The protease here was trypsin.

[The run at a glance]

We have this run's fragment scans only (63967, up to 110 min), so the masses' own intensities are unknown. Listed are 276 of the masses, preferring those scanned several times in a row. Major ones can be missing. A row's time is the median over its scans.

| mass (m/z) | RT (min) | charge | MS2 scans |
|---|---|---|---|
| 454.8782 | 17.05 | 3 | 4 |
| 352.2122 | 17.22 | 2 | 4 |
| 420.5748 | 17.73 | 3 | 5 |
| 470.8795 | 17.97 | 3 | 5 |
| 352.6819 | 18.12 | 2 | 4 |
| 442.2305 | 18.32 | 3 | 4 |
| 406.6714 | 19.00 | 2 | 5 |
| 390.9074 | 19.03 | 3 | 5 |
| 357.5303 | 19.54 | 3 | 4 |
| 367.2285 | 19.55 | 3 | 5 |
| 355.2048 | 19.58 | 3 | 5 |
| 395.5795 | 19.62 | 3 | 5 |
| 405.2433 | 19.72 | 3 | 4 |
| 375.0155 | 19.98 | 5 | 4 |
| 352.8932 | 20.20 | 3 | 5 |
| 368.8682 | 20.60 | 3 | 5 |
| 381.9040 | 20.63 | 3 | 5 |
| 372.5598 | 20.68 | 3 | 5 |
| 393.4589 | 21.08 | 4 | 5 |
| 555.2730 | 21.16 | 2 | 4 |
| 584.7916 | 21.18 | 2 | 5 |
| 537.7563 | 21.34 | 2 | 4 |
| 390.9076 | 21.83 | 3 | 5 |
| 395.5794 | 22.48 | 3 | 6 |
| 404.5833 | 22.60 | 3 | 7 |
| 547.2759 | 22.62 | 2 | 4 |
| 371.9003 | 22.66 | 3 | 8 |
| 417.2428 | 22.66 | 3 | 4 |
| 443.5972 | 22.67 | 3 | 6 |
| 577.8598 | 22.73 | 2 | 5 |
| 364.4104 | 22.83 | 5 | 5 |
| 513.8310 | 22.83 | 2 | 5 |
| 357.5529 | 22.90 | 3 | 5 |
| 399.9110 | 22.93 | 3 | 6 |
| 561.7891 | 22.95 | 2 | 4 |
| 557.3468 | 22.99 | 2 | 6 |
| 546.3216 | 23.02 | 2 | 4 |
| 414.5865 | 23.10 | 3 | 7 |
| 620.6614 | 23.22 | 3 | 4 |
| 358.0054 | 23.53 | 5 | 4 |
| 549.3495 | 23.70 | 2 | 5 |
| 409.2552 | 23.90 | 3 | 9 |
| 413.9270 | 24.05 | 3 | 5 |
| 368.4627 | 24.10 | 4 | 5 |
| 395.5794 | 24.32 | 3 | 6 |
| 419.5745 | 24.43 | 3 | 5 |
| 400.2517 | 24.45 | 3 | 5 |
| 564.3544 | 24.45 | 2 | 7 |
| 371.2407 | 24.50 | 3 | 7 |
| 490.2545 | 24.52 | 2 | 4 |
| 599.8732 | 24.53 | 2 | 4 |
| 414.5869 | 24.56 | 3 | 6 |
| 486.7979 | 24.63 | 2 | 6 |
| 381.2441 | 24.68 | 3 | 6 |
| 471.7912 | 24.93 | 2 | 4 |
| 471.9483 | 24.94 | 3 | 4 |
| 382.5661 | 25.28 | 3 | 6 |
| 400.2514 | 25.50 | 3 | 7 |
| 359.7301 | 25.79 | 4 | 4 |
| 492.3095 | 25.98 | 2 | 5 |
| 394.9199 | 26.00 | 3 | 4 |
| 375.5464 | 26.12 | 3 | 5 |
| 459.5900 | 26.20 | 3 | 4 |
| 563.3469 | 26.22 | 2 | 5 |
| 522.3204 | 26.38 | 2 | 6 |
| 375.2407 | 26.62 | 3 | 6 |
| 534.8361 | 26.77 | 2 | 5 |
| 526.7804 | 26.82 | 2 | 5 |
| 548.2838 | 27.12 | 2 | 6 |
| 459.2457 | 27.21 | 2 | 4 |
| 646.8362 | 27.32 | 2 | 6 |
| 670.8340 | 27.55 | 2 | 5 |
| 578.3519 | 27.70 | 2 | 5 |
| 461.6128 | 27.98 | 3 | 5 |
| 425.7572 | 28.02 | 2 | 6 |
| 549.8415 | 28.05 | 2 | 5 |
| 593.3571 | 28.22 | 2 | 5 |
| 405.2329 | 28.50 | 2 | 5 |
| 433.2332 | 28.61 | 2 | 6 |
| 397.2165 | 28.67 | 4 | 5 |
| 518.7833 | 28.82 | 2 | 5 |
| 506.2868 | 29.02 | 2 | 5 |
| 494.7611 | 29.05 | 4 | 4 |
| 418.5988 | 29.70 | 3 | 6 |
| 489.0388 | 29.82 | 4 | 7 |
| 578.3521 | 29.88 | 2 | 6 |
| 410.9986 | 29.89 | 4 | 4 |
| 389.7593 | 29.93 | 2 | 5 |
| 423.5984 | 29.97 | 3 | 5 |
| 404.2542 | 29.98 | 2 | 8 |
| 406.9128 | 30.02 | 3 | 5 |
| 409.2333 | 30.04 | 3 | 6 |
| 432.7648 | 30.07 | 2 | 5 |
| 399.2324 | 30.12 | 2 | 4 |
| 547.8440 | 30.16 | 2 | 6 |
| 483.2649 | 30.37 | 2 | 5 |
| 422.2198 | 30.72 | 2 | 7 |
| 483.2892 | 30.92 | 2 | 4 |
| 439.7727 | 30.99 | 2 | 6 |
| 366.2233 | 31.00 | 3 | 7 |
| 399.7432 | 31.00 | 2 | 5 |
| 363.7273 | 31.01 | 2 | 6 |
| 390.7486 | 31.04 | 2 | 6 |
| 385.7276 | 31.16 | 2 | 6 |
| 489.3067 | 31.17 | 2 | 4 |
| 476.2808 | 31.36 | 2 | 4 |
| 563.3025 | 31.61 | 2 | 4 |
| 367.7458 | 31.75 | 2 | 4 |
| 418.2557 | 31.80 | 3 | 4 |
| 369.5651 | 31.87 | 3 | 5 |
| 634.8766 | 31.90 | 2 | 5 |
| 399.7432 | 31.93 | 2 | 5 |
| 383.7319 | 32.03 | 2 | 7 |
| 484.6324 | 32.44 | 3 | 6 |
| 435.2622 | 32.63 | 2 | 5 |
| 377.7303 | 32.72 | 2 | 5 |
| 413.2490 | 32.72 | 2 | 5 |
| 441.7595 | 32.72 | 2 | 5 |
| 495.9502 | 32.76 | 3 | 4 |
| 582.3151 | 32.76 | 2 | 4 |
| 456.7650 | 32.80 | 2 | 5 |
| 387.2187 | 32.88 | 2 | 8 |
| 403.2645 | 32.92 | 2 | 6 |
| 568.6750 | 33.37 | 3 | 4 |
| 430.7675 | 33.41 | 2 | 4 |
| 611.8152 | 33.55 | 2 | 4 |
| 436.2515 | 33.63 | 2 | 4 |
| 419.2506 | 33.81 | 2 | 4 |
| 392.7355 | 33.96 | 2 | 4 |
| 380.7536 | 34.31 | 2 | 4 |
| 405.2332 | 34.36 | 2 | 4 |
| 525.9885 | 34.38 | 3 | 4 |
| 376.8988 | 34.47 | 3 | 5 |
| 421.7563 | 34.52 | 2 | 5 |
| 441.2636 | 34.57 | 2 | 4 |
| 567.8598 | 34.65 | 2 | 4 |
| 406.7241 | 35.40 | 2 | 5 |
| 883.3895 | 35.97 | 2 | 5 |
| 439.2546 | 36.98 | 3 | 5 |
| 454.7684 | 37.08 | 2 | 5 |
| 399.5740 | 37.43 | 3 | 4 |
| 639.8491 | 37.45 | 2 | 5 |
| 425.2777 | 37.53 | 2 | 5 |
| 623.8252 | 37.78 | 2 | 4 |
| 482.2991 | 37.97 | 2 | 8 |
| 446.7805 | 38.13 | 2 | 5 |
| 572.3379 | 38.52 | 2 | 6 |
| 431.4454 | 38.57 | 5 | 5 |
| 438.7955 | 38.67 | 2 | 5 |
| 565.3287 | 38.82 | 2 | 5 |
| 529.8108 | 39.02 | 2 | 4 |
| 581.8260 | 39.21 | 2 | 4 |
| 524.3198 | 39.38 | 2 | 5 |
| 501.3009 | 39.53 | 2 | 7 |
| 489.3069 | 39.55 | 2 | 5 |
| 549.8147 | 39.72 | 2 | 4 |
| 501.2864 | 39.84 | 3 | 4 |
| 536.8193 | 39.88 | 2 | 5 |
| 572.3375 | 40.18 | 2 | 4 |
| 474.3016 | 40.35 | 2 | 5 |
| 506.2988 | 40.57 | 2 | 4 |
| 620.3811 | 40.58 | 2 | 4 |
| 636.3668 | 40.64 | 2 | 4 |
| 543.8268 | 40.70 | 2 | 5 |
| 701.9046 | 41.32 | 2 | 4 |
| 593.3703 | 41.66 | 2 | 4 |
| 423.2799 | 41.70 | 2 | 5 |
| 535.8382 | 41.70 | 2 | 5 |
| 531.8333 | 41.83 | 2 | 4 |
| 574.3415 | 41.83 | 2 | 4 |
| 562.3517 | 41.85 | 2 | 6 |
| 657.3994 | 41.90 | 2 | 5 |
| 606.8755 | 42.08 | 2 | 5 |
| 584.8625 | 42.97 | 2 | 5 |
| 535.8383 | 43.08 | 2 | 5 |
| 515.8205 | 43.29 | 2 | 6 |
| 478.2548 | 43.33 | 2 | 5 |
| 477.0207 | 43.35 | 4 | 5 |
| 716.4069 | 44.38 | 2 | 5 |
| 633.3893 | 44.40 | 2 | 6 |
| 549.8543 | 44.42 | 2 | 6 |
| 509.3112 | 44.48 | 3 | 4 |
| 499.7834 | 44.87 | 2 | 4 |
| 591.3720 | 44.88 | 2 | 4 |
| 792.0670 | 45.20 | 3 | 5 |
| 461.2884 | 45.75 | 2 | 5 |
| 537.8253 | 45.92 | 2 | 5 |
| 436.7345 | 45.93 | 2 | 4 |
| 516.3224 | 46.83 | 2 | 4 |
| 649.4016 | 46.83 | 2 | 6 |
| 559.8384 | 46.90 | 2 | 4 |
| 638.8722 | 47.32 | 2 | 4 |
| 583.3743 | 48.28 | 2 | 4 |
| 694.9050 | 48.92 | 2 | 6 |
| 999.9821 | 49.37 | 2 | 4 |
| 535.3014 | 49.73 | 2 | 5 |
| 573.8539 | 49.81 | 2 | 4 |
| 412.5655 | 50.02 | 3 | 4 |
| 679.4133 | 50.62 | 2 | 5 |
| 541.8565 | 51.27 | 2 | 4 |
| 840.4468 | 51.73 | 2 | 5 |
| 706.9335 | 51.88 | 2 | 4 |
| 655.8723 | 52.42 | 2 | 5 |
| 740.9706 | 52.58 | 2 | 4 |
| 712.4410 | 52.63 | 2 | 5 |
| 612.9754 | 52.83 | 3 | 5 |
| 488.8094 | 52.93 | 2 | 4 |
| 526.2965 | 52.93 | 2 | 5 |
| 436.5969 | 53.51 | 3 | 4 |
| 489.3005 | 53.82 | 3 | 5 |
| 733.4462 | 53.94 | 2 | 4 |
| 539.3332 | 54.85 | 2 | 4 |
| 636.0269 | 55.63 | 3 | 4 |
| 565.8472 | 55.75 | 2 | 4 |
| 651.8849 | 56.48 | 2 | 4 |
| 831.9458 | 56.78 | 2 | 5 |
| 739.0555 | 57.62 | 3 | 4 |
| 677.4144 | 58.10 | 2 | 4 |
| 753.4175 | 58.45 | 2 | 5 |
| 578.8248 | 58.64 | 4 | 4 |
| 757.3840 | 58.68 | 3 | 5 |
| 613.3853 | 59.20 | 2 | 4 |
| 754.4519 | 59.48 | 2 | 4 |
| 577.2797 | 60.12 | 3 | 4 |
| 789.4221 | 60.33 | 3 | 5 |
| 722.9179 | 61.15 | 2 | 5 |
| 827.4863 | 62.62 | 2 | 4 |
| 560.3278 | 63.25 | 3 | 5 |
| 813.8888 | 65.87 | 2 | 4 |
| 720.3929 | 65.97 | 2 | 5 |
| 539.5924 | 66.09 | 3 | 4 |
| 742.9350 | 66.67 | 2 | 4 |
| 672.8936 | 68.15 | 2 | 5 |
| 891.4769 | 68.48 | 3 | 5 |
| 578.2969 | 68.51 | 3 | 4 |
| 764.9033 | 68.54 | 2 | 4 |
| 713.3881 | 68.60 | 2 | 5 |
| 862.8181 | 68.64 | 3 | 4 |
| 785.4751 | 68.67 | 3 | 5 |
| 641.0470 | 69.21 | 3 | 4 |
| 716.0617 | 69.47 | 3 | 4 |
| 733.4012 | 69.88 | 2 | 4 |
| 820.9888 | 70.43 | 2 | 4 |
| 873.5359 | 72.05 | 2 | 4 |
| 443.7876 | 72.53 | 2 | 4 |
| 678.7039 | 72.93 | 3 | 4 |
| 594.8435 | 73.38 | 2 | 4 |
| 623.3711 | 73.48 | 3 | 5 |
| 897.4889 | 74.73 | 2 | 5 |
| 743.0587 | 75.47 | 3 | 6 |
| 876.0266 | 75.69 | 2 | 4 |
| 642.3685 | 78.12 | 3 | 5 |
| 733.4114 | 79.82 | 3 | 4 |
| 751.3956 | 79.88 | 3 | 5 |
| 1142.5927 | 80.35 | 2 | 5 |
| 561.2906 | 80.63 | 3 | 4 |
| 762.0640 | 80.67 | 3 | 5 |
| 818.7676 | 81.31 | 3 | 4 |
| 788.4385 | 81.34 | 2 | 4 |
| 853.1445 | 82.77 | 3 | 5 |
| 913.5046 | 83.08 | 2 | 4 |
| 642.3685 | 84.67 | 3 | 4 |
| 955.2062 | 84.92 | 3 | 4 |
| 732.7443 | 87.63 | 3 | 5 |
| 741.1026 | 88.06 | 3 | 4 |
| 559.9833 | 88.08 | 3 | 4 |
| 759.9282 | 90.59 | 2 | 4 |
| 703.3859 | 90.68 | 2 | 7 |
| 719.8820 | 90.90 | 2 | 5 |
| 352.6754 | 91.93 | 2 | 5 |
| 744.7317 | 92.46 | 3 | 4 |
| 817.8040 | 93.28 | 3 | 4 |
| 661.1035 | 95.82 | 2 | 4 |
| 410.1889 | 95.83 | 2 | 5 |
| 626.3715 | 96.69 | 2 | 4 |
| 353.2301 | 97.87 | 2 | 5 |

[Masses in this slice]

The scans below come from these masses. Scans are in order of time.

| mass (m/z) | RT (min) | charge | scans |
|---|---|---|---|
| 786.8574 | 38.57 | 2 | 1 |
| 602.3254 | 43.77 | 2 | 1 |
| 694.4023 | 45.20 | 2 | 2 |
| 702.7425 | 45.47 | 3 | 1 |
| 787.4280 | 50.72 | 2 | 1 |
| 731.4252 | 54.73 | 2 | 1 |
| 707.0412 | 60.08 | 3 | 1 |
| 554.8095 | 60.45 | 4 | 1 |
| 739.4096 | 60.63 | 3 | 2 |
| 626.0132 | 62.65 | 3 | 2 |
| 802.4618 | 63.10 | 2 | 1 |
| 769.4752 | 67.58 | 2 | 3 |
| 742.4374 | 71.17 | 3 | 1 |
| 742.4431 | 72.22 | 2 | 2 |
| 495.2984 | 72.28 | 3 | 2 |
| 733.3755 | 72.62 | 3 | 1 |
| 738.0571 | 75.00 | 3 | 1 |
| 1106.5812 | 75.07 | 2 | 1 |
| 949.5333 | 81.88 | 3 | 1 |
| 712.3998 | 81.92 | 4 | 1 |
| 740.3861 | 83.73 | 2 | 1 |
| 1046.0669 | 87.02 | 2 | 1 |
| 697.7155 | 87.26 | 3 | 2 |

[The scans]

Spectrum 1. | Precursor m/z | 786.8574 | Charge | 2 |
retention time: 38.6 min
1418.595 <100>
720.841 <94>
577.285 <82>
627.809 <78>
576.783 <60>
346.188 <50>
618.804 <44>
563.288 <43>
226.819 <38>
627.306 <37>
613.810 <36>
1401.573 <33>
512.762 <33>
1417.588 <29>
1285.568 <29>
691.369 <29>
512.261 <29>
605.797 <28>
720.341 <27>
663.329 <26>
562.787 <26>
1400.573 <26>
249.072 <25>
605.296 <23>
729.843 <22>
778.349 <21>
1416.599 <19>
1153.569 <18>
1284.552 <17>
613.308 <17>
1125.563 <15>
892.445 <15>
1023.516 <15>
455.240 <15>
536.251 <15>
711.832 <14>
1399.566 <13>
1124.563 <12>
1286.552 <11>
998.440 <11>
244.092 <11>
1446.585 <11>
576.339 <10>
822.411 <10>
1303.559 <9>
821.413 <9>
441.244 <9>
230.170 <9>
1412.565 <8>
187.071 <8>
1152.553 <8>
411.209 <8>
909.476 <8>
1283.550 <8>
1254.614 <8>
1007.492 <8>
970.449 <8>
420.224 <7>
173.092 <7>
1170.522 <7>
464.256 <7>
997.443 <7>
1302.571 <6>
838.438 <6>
Peak identities:
  249.072 y2
  455.240 b5++
  512.261 b6++
  512.762 b6++ isotope
  576.339 b2
  576.783 b7++
  577.285 b7++ isotope
  627.306 b8++
  691.369 b3
  711.832 b10-NH3++
  720.341 b10++
  778.349 p-NH3++
  821.413 b4-NH3
  838.438 b4
  892.445 b5-NH3
  909.476 b5
  1023.516 b6
  1124.563 a7
  1125.563 a7 isotope
  1152.553 b7
Best candidate: (tmtpro)-RDDFANETADD [confident]

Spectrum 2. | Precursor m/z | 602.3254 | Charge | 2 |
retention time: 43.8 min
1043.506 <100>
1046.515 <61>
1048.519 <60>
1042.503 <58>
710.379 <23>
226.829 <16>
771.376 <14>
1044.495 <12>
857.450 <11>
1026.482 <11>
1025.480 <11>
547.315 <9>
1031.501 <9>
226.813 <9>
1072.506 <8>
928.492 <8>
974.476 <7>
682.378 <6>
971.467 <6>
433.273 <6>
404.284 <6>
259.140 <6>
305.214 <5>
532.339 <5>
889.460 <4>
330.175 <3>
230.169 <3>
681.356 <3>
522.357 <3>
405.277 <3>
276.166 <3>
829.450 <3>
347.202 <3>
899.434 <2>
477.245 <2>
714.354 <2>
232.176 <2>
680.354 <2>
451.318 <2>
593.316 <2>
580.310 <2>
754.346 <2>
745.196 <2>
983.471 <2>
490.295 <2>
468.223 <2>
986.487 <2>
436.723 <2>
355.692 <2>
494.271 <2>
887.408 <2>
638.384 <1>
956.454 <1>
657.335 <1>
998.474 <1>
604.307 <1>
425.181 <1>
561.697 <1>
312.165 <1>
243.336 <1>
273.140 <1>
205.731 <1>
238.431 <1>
Peak identities:
  259.140 y2-NH3
  276.166 y2
  305.214 tag ion
  330.175 y3-NH3
  347.202 y3
  405.277 a1
  433.273 b1
  477.245 y4-NH3
  490.295 b2
  494.271 y4
  547.315 b3
  593.316 p-H2O++
  657.335 y5
  710.379 b4
  714.354 y6
  754.346 y7-NH3
  771.376 y7
  829.450 a5
  857.450 b5
  928.492 b6
Best candidate: (tmtpro)-QGGYFATR [confident]

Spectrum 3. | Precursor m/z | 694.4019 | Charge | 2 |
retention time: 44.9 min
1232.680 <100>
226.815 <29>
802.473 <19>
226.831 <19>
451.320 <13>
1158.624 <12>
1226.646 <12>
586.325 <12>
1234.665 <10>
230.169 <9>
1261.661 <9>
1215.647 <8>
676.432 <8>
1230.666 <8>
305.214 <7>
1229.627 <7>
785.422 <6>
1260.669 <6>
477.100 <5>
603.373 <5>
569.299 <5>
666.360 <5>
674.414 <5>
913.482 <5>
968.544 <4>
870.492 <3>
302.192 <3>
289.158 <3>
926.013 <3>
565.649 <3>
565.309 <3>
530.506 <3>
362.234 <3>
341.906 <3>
Peak identities:
  289.158 y3
  305.214 tag ion
  362.234 b1
  569.299 y6-NH3
  586.325 y6
  603.373 b3
  674.414 b4
  785.422 y8
  802.473 b5
  913.482 y9
  968.544 b7-H2O
Best candidate: (tmtpro)-GLQAQPSIGGR [confident]

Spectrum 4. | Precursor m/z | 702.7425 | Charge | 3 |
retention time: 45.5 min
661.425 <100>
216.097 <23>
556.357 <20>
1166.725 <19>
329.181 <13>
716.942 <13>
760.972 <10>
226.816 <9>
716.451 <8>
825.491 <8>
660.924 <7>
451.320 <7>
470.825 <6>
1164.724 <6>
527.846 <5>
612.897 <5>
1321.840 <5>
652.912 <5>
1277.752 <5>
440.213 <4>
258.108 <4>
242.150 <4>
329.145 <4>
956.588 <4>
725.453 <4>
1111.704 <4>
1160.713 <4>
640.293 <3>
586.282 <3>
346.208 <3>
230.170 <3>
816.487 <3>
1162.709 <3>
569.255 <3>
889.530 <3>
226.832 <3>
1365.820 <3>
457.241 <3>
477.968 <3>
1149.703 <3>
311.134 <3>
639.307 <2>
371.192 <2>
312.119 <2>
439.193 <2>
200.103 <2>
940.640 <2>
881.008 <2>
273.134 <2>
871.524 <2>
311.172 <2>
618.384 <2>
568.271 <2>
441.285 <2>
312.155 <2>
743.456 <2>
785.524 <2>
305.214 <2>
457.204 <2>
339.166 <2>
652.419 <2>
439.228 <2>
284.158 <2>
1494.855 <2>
Peak identities:
  200.103 internal AQ
  216.097 b2
  242.150 internal LQ
  258.108 internal QE
  305.214 tag ion
  311.134 internal QEA-H2O
  311.172 b3-H2O
  312.155 b3-NH3
  329.145 internal QEA
  329.181 b3
  371.192 internal LQE
  439.228 b4-H2O
  440.213 b4-NH3
  451.320 y1
  457.204 internal QEAQ
  457.241 b4
  470.825 y3++
  527.846 y4++
  556.357 y5++
  568.271 b5-H2O
  569.255 b5-NH3
  586.282 b5
  612.897 y6++
  639.307 b6-H2O
  640.293 b6-NH3
  652.912 y7-NH3++
  661.425 y7++
  716.942 y8-NH3++
  725.453 y8++
  760.972 y9++
  816.487 y10-H2O++
  825.491 y10++
  871.524 internal PLGNGK(tmtpro)
  881.008 y11-NH3++
  889.530 y11++
  940.640 y3
  1111.704 y5
  1321.840 y7
Best candidate: TNLQEAQPLGNGK(tmtpro)K(tmtpro) [confident]

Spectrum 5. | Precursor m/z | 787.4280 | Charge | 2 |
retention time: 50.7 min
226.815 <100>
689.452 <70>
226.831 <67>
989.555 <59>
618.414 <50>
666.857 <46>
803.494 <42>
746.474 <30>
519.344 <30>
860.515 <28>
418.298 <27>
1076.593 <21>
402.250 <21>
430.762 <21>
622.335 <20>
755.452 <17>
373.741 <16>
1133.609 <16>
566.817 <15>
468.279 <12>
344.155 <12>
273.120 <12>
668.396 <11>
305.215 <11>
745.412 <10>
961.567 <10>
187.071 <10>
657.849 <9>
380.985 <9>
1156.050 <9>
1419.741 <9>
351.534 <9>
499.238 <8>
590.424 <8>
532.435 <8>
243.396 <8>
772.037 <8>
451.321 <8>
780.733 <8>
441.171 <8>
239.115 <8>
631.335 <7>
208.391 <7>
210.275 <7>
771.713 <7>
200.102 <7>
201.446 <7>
Peak identities: none
Best candidate: not identified

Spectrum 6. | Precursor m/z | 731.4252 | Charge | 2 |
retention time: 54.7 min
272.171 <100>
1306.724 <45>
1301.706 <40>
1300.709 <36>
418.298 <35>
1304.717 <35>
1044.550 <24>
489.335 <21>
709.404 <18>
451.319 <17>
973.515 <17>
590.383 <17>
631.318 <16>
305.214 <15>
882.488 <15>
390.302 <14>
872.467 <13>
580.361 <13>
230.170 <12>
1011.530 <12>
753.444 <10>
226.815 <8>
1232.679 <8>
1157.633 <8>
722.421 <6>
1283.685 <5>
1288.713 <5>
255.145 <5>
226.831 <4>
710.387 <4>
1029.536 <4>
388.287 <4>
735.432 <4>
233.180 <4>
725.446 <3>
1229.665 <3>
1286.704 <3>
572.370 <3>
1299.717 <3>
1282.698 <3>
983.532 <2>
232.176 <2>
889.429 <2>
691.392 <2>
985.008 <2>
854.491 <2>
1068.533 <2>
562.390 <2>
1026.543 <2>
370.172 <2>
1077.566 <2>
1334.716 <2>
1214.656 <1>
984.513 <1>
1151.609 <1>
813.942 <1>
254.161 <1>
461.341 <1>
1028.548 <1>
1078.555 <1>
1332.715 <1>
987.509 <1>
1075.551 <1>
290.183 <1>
Peak identities:
  305.214 tag ion
  390.302 a1
  418.298 b1
  451.319 y1
  461.341 a2
  489.335 b2
  562.390 a3
  572.370 b3-H2O
  580.361 y2
  590.383 b3
  691.392 y3-H2O
  709.404 y3
  722.421 p-H2O++
  725.446 a4
  735.432 b4-H2O
  753.444 b4
  854.491 a5
  872.467 y4
  882.488 b5
  973.515 y5
  983.532 a6
  1011.530 b6
  1026.543 y6-H2O
  1044.550 y6
Best candidate: (tmtpro)-LATYEEK(tmtpro) [confident]

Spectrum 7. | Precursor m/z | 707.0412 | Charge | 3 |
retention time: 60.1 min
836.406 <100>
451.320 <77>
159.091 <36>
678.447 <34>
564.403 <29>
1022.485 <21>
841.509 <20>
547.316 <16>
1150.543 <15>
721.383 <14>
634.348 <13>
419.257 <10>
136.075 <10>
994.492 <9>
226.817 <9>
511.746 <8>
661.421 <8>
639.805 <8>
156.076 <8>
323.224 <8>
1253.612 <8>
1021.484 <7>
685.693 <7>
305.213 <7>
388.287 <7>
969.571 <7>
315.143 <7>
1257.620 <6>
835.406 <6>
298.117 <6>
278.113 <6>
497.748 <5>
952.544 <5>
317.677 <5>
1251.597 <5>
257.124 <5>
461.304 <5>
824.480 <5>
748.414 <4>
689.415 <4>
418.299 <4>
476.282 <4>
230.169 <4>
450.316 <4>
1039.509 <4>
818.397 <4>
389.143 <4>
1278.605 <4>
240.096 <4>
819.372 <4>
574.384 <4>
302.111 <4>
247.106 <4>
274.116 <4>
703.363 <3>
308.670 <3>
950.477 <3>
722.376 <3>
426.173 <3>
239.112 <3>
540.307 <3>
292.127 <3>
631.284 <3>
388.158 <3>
Peak identities:
  136.075 imm. Y
  159.091 imm. W
  257.124 internal QQ
  274.116 internal DW-CO
  278.113 internal YN
  292.127 internal QY
  302.111 internal DW
  305.213 tag ion
  315.143 internal WQ
  389.143 internal SDW
  419.257 b1
  451.320 y1
  547.316 b2
  564.403 y2
  634.348 b3
  661.421 y3-NH3
  678.447 y3
  703.363 b4-H2O
  721.383 b4
  818.397 b5-H2O
  819.372 b5-NH3
  824.480 y4-NH3
  836.406 b5
  841.509 y4
  952.544 y5-NH3
  969.571 y5
  994.492 a6
  1022.485 b6
  1150.543 b7
  1278.605 b8
Best candidate: (tmtpro)-NQSSDWQQYNIK(tmtpro) [confident]

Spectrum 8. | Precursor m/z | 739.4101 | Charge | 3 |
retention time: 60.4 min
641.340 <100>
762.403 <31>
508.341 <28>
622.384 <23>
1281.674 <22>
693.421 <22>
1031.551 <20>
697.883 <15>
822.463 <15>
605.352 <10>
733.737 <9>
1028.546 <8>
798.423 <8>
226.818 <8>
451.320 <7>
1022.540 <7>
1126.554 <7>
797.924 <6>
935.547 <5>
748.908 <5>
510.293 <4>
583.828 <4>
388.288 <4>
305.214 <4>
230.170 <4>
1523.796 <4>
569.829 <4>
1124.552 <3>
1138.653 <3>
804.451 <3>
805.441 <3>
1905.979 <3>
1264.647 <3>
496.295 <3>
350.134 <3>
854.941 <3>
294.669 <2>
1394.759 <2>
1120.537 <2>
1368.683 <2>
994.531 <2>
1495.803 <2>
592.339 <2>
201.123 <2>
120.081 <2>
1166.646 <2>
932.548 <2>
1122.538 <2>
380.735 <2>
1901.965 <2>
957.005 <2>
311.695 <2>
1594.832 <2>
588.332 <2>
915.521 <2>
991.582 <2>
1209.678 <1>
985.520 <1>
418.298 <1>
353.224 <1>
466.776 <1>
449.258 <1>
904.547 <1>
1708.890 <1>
Peak identities:
  120.081 imm. F
  305.214 tag ion
  311.695 y3++
  350.134 internal SFD
  380.735 b4++
  418.298 b1
  451.320 y1
  466.776 b6++
  508.341 y2
  510.293 b7++
  583.828 b8++
  605.352 y3-NH3
  622.384 y3
  641.340 b9++
  693.421 y4
  697.883 b10++
  733.737 p-NH3+++
  762.403 b11++
  797.924 b12++
  798.423 b12++ isotope
  804.451 y5-H2O
  805.441 y5-NH3
  822.463 y5
  854.941 b13++
  904.547 a6
  915.521 b6-NH3
  932.548 b6
  935.547 y6
  1138.653 a8
  1166.646 b8
  1264.647 b9-NH3
  1281.674 b9
  1394.759 b10
  1495.803 a11
  1523.796 b11
  1594.832 b12
  1708.890 b13
Best candidate: (tmtpro)-LRGETASFDIEANGK(tmtpro) [confident]

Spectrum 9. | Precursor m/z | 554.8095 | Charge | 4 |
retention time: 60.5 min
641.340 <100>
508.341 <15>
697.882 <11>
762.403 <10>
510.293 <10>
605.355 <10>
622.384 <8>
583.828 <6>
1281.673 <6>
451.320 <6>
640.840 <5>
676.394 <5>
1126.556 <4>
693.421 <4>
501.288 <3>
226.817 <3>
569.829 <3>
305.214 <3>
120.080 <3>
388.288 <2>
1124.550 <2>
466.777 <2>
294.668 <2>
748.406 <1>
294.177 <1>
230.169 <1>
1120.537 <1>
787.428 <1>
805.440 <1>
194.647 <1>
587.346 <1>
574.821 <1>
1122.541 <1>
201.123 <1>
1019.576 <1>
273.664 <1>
Same neutral mass as scan 8, at another charge and at about the same time. Shared peaks include scan 8's b9, b9++, b10++, b11++, y1, y2, y3 and y4.
Peak identities:
  120.080 imm. F
  305.214 tag ion
  451.320 y1
  466.777 b6++
  501.288 b7-H2O++
  508.341 y2
  510.293 b7++
  574.821 b8-H2O++
  583.828 b8++
  605.355 y3-NH3
  622.384 y3
  641.340 b9++
  676.394 y4-NH3
  693.421 y4
  697.882 b10++
  762.403 b11++
  805.440 y5-NH3
  1019.576 b7
  1281.673 b9
Best candidate: (tmtpro)-LRGETASFDIEANGK(tmtpro) [confident]

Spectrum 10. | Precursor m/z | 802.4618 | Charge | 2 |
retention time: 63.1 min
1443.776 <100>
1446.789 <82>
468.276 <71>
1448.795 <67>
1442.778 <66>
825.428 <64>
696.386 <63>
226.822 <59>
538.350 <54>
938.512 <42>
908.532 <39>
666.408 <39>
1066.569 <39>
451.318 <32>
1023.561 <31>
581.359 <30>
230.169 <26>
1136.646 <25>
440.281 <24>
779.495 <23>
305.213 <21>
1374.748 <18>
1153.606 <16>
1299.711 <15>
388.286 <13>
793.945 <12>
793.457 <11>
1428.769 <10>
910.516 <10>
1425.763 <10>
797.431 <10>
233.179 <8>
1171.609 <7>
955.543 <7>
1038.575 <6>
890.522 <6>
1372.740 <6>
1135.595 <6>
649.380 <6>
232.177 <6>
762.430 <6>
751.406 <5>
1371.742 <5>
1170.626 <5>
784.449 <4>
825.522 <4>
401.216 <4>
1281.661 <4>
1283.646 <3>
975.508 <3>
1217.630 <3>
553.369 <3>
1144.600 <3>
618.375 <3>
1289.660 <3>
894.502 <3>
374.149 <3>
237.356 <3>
Peak identities:
  305.213 tag ion
  440.281 a1
  451.318 y1
  468.276 b1
  538.350 y2
  553.369 a2
  581.359 b2
  649.380 y3-NH3
  666.408 y3
  696.386 b3
  779.495 y4
  793.457 p-H2O++
  793.945 p-NH3++
  797.431 a4
  825.428 b4
  890.522 y5-H2O
  908.532 y5
  910.516 a5
  938.512 b5
  1023.561 y6
  1038.575 a6
  1066.569 b6
  1135.595 b7-H2O
  1136.646 y7
  1153.606 b7
Best candidate: (tmtpro)-YIDELQSK(tmtpro) [confident]

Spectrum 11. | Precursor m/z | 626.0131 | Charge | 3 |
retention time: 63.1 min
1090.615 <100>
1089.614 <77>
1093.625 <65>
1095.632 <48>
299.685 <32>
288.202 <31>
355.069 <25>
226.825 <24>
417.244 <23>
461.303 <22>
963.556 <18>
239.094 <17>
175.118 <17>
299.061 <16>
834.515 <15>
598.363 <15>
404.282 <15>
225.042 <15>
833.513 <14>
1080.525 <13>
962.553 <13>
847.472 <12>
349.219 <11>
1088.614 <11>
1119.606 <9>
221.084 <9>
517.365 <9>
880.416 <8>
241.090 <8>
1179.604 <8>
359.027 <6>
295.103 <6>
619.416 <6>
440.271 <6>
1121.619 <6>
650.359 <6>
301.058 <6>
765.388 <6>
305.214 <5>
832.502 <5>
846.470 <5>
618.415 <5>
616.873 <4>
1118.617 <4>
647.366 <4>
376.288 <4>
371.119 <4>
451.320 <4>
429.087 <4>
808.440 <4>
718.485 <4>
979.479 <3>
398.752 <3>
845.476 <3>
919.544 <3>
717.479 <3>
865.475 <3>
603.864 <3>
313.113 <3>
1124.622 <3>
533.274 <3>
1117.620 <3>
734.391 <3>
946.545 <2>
Peak identities:
  175.118 y1
  299.685 b3++
  305.214 tag ion
  349.219 b4++
  398.752 b5++
  440.271 b6-H2O++
  461.303 b2
  598.363 b3
  650.359 y5
  765.388 y6
  880.416 y7
  979.479 y8
  1080.525 y9
  1093.625 b8-H2O
  1179.604 y10
Best candidate: (tmtpro)-GVHVVTVN(deam)DYLAQR [confident]

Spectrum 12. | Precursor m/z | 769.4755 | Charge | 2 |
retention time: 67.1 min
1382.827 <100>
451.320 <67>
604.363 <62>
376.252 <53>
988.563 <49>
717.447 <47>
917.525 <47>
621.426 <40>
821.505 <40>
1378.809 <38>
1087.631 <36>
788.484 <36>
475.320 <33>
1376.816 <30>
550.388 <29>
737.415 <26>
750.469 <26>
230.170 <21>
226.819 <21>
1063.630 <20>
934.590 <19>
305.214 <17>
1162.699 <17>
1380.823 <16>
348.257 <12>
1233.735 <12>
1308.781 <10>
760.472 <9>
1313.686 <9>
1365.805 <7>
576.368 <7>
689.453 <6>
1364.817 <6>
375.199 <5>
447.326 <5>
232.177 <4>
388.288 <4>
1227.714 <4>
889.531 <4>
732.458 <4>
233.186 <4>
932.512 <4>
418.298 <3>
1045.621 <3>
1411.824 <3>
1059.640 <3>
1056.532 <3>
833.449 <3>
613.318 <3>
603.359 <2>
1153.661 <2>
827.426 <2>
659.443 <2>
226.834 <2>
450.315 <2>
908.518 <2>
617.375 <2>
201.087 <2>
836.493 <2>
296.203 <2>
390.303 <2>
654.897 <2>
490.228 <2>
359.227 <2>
Peak identities:
  201.087 internal AE
  305.214 tag ion
  348.257 a1
  376.252 b1
  447.326 a2
  451.320 y1
  475.320 b2
  550.388 y2
  576.368 a3
  604.363 b3
  621.426 y3
  689.453 a4
  717.447 b4
  732.458 y4-H2O
  750.469 y4
  760.472 p-H2O++
  788.484 b5
  821.505 y5
  889.531 a6
  917.525 b6
  934.590 y6
  988.563 b7
  1045.621 y7-H2O
  1059.640 a8
  1063.630 y7
  1087.631 b8
  1162.699 y8
Best candidate: (tmtpro)-AVEIAEAVK(tmtpro) [confident]

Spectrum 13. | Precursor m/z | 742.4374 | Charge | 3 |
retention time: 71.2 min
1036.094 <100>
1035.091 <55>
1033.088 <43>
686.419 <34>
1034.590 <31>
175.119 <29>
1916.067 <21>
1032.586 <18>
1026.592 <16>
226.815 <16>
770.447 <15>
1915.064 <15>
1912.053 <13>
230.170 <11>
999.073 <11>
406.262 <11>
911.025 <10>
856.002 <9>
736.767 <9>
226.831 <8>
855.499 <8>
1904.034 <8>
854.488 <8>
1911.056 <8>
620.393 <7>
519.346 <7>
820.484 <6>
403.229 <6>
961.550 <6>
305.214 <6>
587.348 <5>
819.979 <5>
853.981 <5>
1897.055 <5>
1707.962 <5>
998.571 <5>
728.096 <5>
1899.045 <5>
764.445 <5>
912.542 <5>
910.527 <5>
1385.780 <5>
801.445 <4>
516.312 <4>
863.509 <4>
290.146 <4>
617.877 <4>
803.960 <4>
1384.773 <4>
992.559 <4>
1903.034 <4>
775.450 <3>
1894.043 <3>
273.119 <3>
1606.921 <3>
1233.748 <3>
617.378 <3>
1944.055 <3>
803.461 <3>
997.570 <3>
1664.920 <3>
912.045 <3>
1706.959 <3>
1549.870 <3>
Peak identities:
  175.119 y1
  273.119 y2-NH3
  290.146 y2
  305.214 tag ion
  403.229 y3
  406.262 b1
  516.312 y4
  519.346 b2
  587.348 y5
  617.378 y8++
  617.877 y8++ isotope
  620.393 b3
  686.419 y6
  736.767 p-NH3+++
  764.445 b5
  770.447 b9++
  801.445 y7
  803.461 y12++
  803.960 y12++ isotope
  819.979 b10++
  820.484 b10++ isotope
  853.981 y13++
  854.488 y13++ isotope
  855.499 b11++
  856.002 b11++ isotope
  863.509 b6
  910.527 y14++
  911.025 y14++ isotope
  912.045 b12++
  912.542 b12++ isotope
  992.559 b7
  1233.748 y8
  1706.959 y13
  1707.962 y13 isotope
Best candidate: (tmtpro)-TITGSVEK(tmtpro)DVAIIDR [confident]

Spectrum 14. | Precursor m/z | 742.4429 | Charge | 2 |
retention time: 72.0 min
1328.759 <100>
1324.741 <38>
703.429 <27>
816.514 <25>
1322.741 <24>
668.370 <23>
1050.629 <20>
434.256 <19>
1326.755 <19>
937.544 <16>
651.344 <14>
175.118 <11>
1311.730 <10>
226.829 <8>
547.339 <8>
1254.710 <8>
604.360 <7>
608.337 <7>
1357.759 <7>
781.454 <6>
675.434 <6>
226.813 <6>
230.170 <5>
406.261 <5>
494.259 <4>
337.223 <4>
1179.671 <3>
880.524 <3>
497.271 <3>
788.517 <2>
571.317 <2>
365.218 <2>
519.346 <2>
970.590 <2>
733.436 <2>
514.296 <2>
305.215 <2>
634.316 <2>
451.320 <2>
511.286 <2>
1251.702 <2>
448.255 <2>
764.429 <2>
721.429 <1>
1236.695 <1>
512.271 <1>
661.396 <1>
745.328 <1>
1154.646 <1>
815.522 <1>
Peak identities:
  175.118 y1
  305.215 tag ion
  365.218 internal IPGP
  406.261 a1
  434.256 b1
  494.259 internal PGPLE
  497.271 y4-NH3
  514.296 y4
  519.346 a2
  547.339 b2
  571.317 y5
  604.360 b3
  651.344 y6-NH3
  668.370 y6
  675.434 a4
  703.429 b4
  733.436 p-H2O++
  764.429 y7-NH3
  781.454 y7
  788.517 a5
  816.514 b5
  880.524 y8
  937.544 y9
  970.590 b7
  1050.629 y10
Best candidate: (tmtpro)-EIGVIPGPLER [confident]

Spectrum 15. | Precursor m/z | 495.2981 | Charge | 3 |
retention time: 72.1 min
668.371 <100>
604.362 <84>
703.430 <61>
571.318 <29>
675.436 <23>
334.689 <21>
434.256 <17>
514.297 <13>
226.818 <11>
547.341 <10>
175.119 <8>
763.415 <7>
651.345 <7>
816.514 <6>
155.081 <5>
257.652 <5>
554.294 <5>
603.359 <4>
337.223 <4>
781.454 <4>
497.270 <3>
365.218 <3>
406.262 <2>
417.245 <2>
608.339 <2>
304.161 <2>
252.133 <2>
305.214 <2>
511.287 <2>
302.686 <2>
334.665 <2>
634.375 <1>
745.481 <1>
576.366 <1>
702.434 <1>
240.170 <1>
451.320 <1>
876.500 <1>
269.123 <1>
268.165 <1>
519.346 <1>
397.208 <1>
Same neutral mass as scan 14, in a different charge state and at about the same time. Shared peaks include that scan's b3, b4, b5, y1, y4, y5, y6 and y7.
Peak identities:
  155.081 internal PG
  175.119 y1
  252.133 internal PGP
  257.652 y4++
  268.165 internal IPG
  304.161 y2
  305.214 tag ion
  334.689 y6++
  365.218 internal IPGP
  397.208 internal GPLE
  406.262 a1
  417.245 y3
  434.256 b1
  497.270 y4-NH3
  514.297 y4
  519.346 a2
  547.341 b2
  554.294 y5-NH3
  571.318 y5
  576.366 a3
  604.362 b3
  651.345 y6-NH3
  668.371 y6
  675.436 a4
  703.430 b4
  781.454 y7
  816.514 b5
Best candidate: (tmtpro)-EIGVIPGPLER [confident]

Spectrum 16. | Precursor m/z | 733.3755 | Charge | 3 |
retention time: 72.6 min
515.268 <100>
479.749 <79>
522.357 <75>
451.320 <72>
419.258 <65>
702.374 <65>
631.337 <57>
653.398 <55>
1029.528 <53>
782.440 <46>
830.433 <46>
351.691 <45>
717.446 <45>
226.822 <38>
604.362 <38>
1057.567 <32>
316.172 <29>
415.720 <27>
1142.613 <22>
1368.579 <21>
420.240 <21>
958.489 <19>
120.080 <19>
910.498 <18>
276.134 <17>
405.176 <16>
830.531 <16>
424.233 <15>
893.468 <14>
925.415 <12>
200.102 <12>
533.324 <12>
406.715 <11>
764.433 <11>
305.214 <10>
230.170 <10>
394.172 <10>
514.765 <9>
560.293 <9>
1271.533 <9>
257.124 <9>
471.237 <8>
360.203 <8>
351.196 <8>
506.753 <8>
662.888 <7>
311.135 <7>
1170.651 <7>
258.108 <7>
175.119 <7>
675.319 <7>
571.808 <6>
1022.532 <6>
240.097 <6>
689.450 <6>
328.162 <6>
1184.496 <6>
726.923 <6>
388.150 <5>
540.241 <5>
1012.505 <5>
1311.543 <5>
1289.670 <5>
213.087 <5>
Peak identities:
  120.080 imm. F
  175.119 y1
  305.214 tag ion
  420.240 b1
  533.324 b2
  560.293 y4
  604.362 b3
  675.319 y5
  689.450 a4
  717.446 b4
  830.531 b5
  925.415 y7
  1012.505 b16++
  1184.496 y10
  1271.533 y11
  1368.579 y12
Best candidate: (tmtpro)-N(deam)LALLPSGSDSYDTFHR [probable]

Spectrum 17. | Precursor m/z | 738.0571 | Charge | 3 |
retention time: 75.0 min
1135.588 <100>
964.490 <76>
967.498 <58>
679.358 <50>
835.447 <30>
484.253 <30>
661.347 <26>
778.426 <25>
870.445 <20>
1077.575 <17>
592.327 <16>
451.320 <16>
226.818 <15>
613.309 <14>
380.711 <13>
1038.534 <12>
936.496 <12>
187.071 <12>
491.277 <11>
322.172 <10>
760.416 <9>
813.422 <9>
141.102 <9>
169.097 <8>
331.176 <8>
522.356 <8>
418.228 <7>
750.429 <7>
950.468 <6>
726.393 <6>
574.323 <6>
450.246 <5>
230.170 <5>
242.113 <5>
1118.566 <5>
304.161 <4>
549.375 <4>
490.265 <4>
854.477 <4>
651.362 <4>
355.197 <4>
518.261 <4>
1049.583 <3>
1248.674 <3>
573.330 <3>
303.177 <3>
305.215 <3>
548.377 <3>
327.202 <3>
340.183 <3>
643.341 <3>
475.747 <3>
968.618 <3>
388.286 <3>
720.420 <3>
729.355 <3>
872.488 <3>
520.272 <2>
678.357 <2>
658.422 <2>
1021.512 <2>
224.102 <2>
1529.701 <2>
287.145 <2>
Peak identities:
  141.102 internal PA-CO
  169.097 internal PA
  187.071 internal GE
  224.102 internal PGS-H2O
  242.113 internal PGS
  303.177 y2
  305.215 tag ion
  340.183 internal ELP
  355.197 internal PGSL
  450.246 y3
  484.253 y8++
  491.277 b2
  518.261 internal PGSLY
  592.327 b3
  613.309 y4
  651.362 a4
  661.347 b4-H2O
  679.358 b4
  726.393 y5
  750.429 a5
  760.416 b5-H2O
  778.426 b5
  813.422 y6
  835.447 b6
  870.445 y7
  936.496 a7
  950.468 y8-NH3
  964.490 b7
  967.498 y8
  1021.512 y9-NH3
  1038.534 y9
  1049.583 a8
  1077.575 b8
  1118.566 y10-NH3
  1135.588 y10
  1248.674 y11
Best candidate: (tmtpro)-GETSVGELPAPGSLYFQR [confident]

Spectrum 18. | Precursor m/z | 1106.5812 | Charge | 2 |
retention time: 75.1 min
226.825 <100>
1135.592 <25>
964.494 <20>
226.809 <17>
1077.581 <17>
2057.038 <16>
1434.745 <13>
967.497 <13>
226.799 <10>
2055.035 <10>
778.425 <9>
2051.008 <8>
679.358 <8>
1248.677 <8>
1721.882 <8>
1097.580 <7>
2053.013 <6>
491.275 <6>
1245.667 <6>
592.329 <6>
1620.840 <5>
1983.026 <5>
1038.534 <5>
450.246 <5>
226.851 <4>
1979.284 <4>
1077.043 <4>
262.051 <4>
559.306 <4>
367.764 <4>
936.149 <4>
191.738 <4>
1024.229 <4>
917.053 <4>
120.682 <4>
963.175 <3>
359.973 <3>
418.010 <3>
The same neutral mass as scan 17, at another charge and at about the same time. Recurring here: that scan's b5, b7, b8, y3, y8, y9, y10 and y11.
Peak identities:
  450.246 y3
  491.275 b2
  592.329 b3
  679.358 b4
  778.425 b5
  964.494 b7
  967.497 y8
  1038.534 y9
  1077.581 b8
  1097.580 p-H2O++
  1135.592 y10
  1245.667 b10
  1248.677 y11
  1434.745 y13
  1620.840 y15
  1721.882 y16
Best candidate: (tmtpro)-GETSVGELPAPGSLYFQR [confident]

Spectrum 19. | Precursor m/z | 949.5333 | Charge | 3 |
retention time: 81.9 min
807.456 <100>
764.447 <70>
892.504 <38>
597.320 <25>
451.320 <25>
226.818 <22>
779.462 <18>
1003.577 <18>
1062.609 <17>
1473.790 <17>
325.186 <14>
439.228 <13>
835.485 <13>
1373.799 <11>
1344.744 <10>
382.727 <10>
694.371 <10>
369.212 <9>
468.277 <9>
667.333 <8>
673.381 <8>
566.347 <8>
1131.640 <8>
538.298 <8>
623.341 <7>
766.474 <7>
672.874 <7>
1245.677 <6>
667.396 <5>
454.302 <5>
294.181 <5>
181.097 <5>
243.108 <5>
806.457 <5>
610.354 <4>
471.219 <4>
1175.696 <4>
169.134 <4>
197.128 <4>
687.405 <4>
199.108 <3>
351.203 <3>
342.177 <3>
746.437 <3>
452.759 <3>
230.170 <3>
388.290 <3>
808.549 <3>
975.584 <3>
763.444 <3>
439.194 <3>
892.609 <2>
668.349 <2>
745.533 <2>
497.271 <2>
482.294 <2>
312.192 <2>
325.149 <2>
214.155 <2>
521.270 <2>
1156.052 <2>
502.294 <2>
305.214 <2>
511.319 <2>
Peak identities:
  169.134 internal PV-CO
  181.097 internal PT-H2O
  197.128 internal PV
  199.108 internal PT
  243.108 internal QN
  294.181 internal PTL-H2O
  305.214 tag ion
  312.192 internal PTL
  325.186 internal PVQ
  342.177 internal VQN
  369.212 internal PTLG
  382.727 y4++
  439.228 internal PVQN
  451.320 y1
  468.277 b1
  471.219 internal QNVE
  482.294 internal PTLGI
  538.298 internal PVQNV
  566.347 y2
  597.320 b2
  667.396 y3
  687.405 y11++
  694.371 b3
  746.437 y4-H2O
  764.447 y4
  779.462 a4
  807.456 b4
  835.485 y5
  892.504 y6
  975.584 a6
  1003.577 b6
  1062.609 y8
  1131.640 b7
  1175.696 y9
  1245.677 b8
  1344.744 b9
  1373.799 y11
  1473.790 b10
Best candidate: (tmtpro)-YEPIPVQNVEPTLGIGAPTDK(tmtpro) [confident]

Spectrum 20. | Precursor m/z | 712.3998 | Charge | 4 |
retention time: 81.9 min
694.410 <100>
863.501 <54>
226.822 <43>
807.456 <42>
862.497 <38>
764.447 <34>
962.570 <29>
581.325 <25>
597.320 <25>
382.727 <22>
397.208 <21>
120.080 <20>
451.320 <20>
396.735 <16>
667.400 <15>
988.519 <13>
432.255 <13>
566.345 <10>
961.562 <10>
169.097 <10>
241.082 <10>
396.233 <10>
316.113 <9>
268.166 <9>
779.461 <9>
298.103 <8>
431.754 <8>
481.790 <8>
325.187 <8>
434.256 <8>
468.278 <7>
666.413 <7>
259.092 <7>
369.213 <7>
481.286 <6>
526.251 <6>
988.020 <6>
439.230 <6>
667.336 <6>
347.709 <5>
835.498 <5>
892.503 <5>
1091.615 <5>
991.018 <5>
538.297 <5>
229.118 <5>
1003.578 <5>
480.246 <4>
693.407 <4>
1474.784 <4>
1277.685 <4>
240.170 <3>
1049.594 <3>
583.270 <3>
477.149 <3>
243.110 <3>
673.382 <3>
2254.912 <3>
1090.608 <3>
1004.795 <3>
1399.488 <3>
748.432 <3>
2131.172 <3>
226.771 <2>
The same neutral mass as scan 19, at another charge and at about the same time. Recurring here: that scan's b4, b6, y1, y2, y3, y4, y4++ and y6.
Peak identities:
  325.187 internal PVQ
  369.213 internal PTLG
  382.727 y4++
  439.230 internal PVQN
  451.320 y1
  468.278 b1
  538.297 internal PVQNV
  566.345 y2
  597.320 b2
  667.336 internal PVQNVE
  667.400 y3
  764.447 y4
  779.461 a4
  807.456 b4
  892.503 y6
  1003.578 b6
Best candidate: (tmtpro)-YEPIPVQNVEPTLGIGAPTDK(tmtpro) [confident]

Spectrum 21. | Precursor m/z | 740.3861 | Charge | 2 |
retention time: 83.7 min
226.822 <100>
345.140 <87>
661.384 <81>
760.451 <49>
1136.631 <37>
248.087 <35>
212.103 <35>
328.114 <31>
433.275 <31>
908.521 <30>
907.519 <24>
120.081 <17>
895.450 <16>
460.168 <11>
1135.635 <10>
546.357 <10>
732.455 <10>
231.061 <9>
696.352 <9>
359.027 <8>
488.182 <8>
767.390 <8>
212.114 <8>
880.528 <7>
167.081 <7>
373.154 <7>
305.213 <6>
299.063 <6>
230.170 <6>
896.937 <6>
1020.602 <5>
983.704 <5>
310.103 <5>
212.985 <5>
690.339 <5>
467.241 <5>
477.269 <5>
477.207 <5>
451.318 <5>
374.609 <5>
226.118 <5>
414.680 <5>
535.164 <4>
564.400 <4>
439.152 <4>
Peak identities:
  120.081 imm. F
  212.103 internal PN
  231.061 y2-NH3
  248.087 y2
  305.213 tag ion
  328.114 y3-NH3
  345.140 y3
  433.275 b1
  460.168 y4
  546.357 b2
  661.384 b3
  732.455 a4
  760.451 b4
  907.519 b5
  1020.602 b6
  1135.635 b7
Best candidate: (tmtpro)-QLDVFLDPND [confident]

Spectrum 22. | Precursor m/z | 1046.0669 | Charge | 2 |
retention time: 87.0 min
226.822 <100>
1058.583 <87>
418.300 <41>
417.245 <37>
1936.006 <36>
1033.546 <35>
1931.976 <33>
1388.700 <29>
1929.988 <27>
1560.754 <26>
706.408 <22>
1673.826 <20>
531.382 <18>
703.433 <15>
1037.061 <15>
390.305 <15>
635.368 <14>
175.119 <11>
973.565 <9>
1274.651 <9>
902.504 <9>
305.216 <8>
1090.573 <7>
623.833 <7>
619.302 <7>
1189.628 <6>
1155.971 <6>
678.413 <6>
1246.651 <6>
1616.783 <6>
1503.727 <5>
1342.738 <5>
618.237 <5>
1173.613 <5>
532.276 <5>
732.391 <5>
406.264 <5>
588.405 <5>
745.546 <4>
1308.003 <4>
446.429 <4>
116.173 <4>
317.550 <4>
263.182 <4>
Peak identities:
  175.119 y1
  305.216 tag ion
  390.305 a1
  417.245 y3
  418.300 b1
  531.382 b2
  532.276 y4
  588.405 b3
  619.302 y5
  703.433 b4
  732.391 y6
  902.504 y8
  1033.546 b7
  1037.061 p-H2O++
  1058.583 y10
  1090.573 b8
  1173.613 y11
  1189.628 b9
  1246.651 b10
  1274.651 y12
  1342.738 b11-NH3
  1388.700 y13
  1503.727 y14
  1560.754 y15
  1673.826 y16
Best candidate: (tmtpro)-LLGDNTDGVGLLSDLER [confident]

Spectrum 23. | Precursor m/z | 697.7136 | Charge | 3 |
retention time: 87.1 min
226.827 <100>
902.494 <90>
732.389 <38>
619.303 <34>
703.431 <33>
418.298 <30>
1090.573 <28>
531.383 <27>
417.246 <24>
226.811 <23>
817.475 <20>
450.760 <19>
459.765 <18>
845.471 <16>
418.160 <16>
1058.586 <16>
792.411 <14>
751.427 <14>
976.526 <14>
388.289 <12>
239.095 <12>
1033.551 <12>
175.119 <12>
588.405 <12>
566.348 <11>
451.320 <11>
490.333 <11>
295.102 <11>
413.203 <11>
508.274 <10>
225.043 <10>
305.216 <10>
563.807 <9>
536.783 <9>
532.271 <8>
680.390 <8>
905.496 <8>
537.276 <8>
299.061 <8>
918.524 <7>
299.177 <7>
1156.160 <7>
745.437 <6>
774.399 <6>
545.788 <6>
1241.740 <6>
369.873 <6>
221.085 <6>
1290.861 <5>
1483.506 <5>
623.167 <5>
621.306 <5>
The same neutral mass as scan 22, at another charge and at about the same time. Shared peaks include that scan's b8, y1, y3, y4, y5, y6, y8 and y10.
Peak identities:
  175.119 y1
  305.216 tag ion
  417.246 y3
  418.298 b1
  531.383 b2
  532.271 y4
  588.405 b3
  619.303 y5
  703.431 b4
  732.389 y6
  817.475 b5
  845.471 y7
  902.494 y8
  918.524 b6
  1033.551 b7
  1058.586 y10
  1090.573 b8
Best candidate: (tmtpro)-LLGDNTDGVGLLSDLER [confident]

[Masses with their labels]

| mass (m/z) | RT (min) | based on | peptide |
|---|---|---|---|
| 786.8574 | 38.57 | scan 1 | (tmtpro)-RDDFANETADD |
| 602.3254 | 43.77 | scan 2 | (tmtpro)-QGGYFATR |
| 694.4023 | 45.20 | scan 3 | (tmtpro)-GLQAQPSIGGR |
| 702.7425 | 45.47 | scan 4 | TNLQEAQPLGNGK(tmtpro)K(tmtpro) |
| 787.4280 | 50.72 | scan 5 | not assigned |
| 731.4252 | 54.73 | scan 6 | (tmtpro)-LATYEEK(tmtpro) |
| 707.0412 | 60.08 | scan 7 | (tmtpro)-NQSSDWQQYNIK(tmtpro) |
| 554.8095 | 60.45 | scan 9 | (tmtpro)-LRGETASFDIEANGK(tmtpro) |
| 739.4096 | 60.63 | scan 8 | (tmtpro)-LRGETASFDIEANGK(tmtpro) |
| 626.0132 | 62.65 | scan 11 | (tmtpro)-GVHVVTVN(deam)DYLAQR |
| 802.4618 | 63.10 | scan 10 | (tmtpro)-YIDELQSK(tmtpro) |
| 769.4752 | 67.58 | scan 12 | (tmtpro)-AVEIAEAVK(tmtpro) |
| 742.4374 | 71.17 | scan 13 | (tmtpro)-TITGSVEK(tmtpro)DVAIIDR |
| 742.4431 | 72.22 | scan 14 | (tmtpro)-EIGVIPGPLER |
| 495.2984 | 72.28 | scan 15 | (tmtpro)-EIGVIPGPLER |
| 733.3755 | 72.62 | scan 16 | (tmtpro)-N(deam)LALLPSGSDSYDTFHR |
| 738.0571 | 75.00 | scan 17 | (tmtpro)-GETSVGELPAPGSLYFQR |
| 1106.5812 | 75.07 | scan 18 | (tmtpro)-GETSVGELPAPGSLYFQR |
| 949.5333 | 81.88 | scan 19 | (tmtpro)-YEPIPVQNVEPTLGIGAPTDK(tmtpro) |
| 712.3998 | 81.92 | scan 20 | (tmtpro)-YEPIPVQNVEPTLGIGAPTDK(tmtpro) |
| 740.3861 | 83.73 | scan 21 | (tmtpro)-QLDVFLDPND |
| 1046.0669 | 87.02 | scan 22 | (tmtpro)-LLGDNTDGVGLLSDLER |
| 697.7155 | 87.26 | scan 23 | (tmtpro)-LLGDNTDGVGLLSDLER |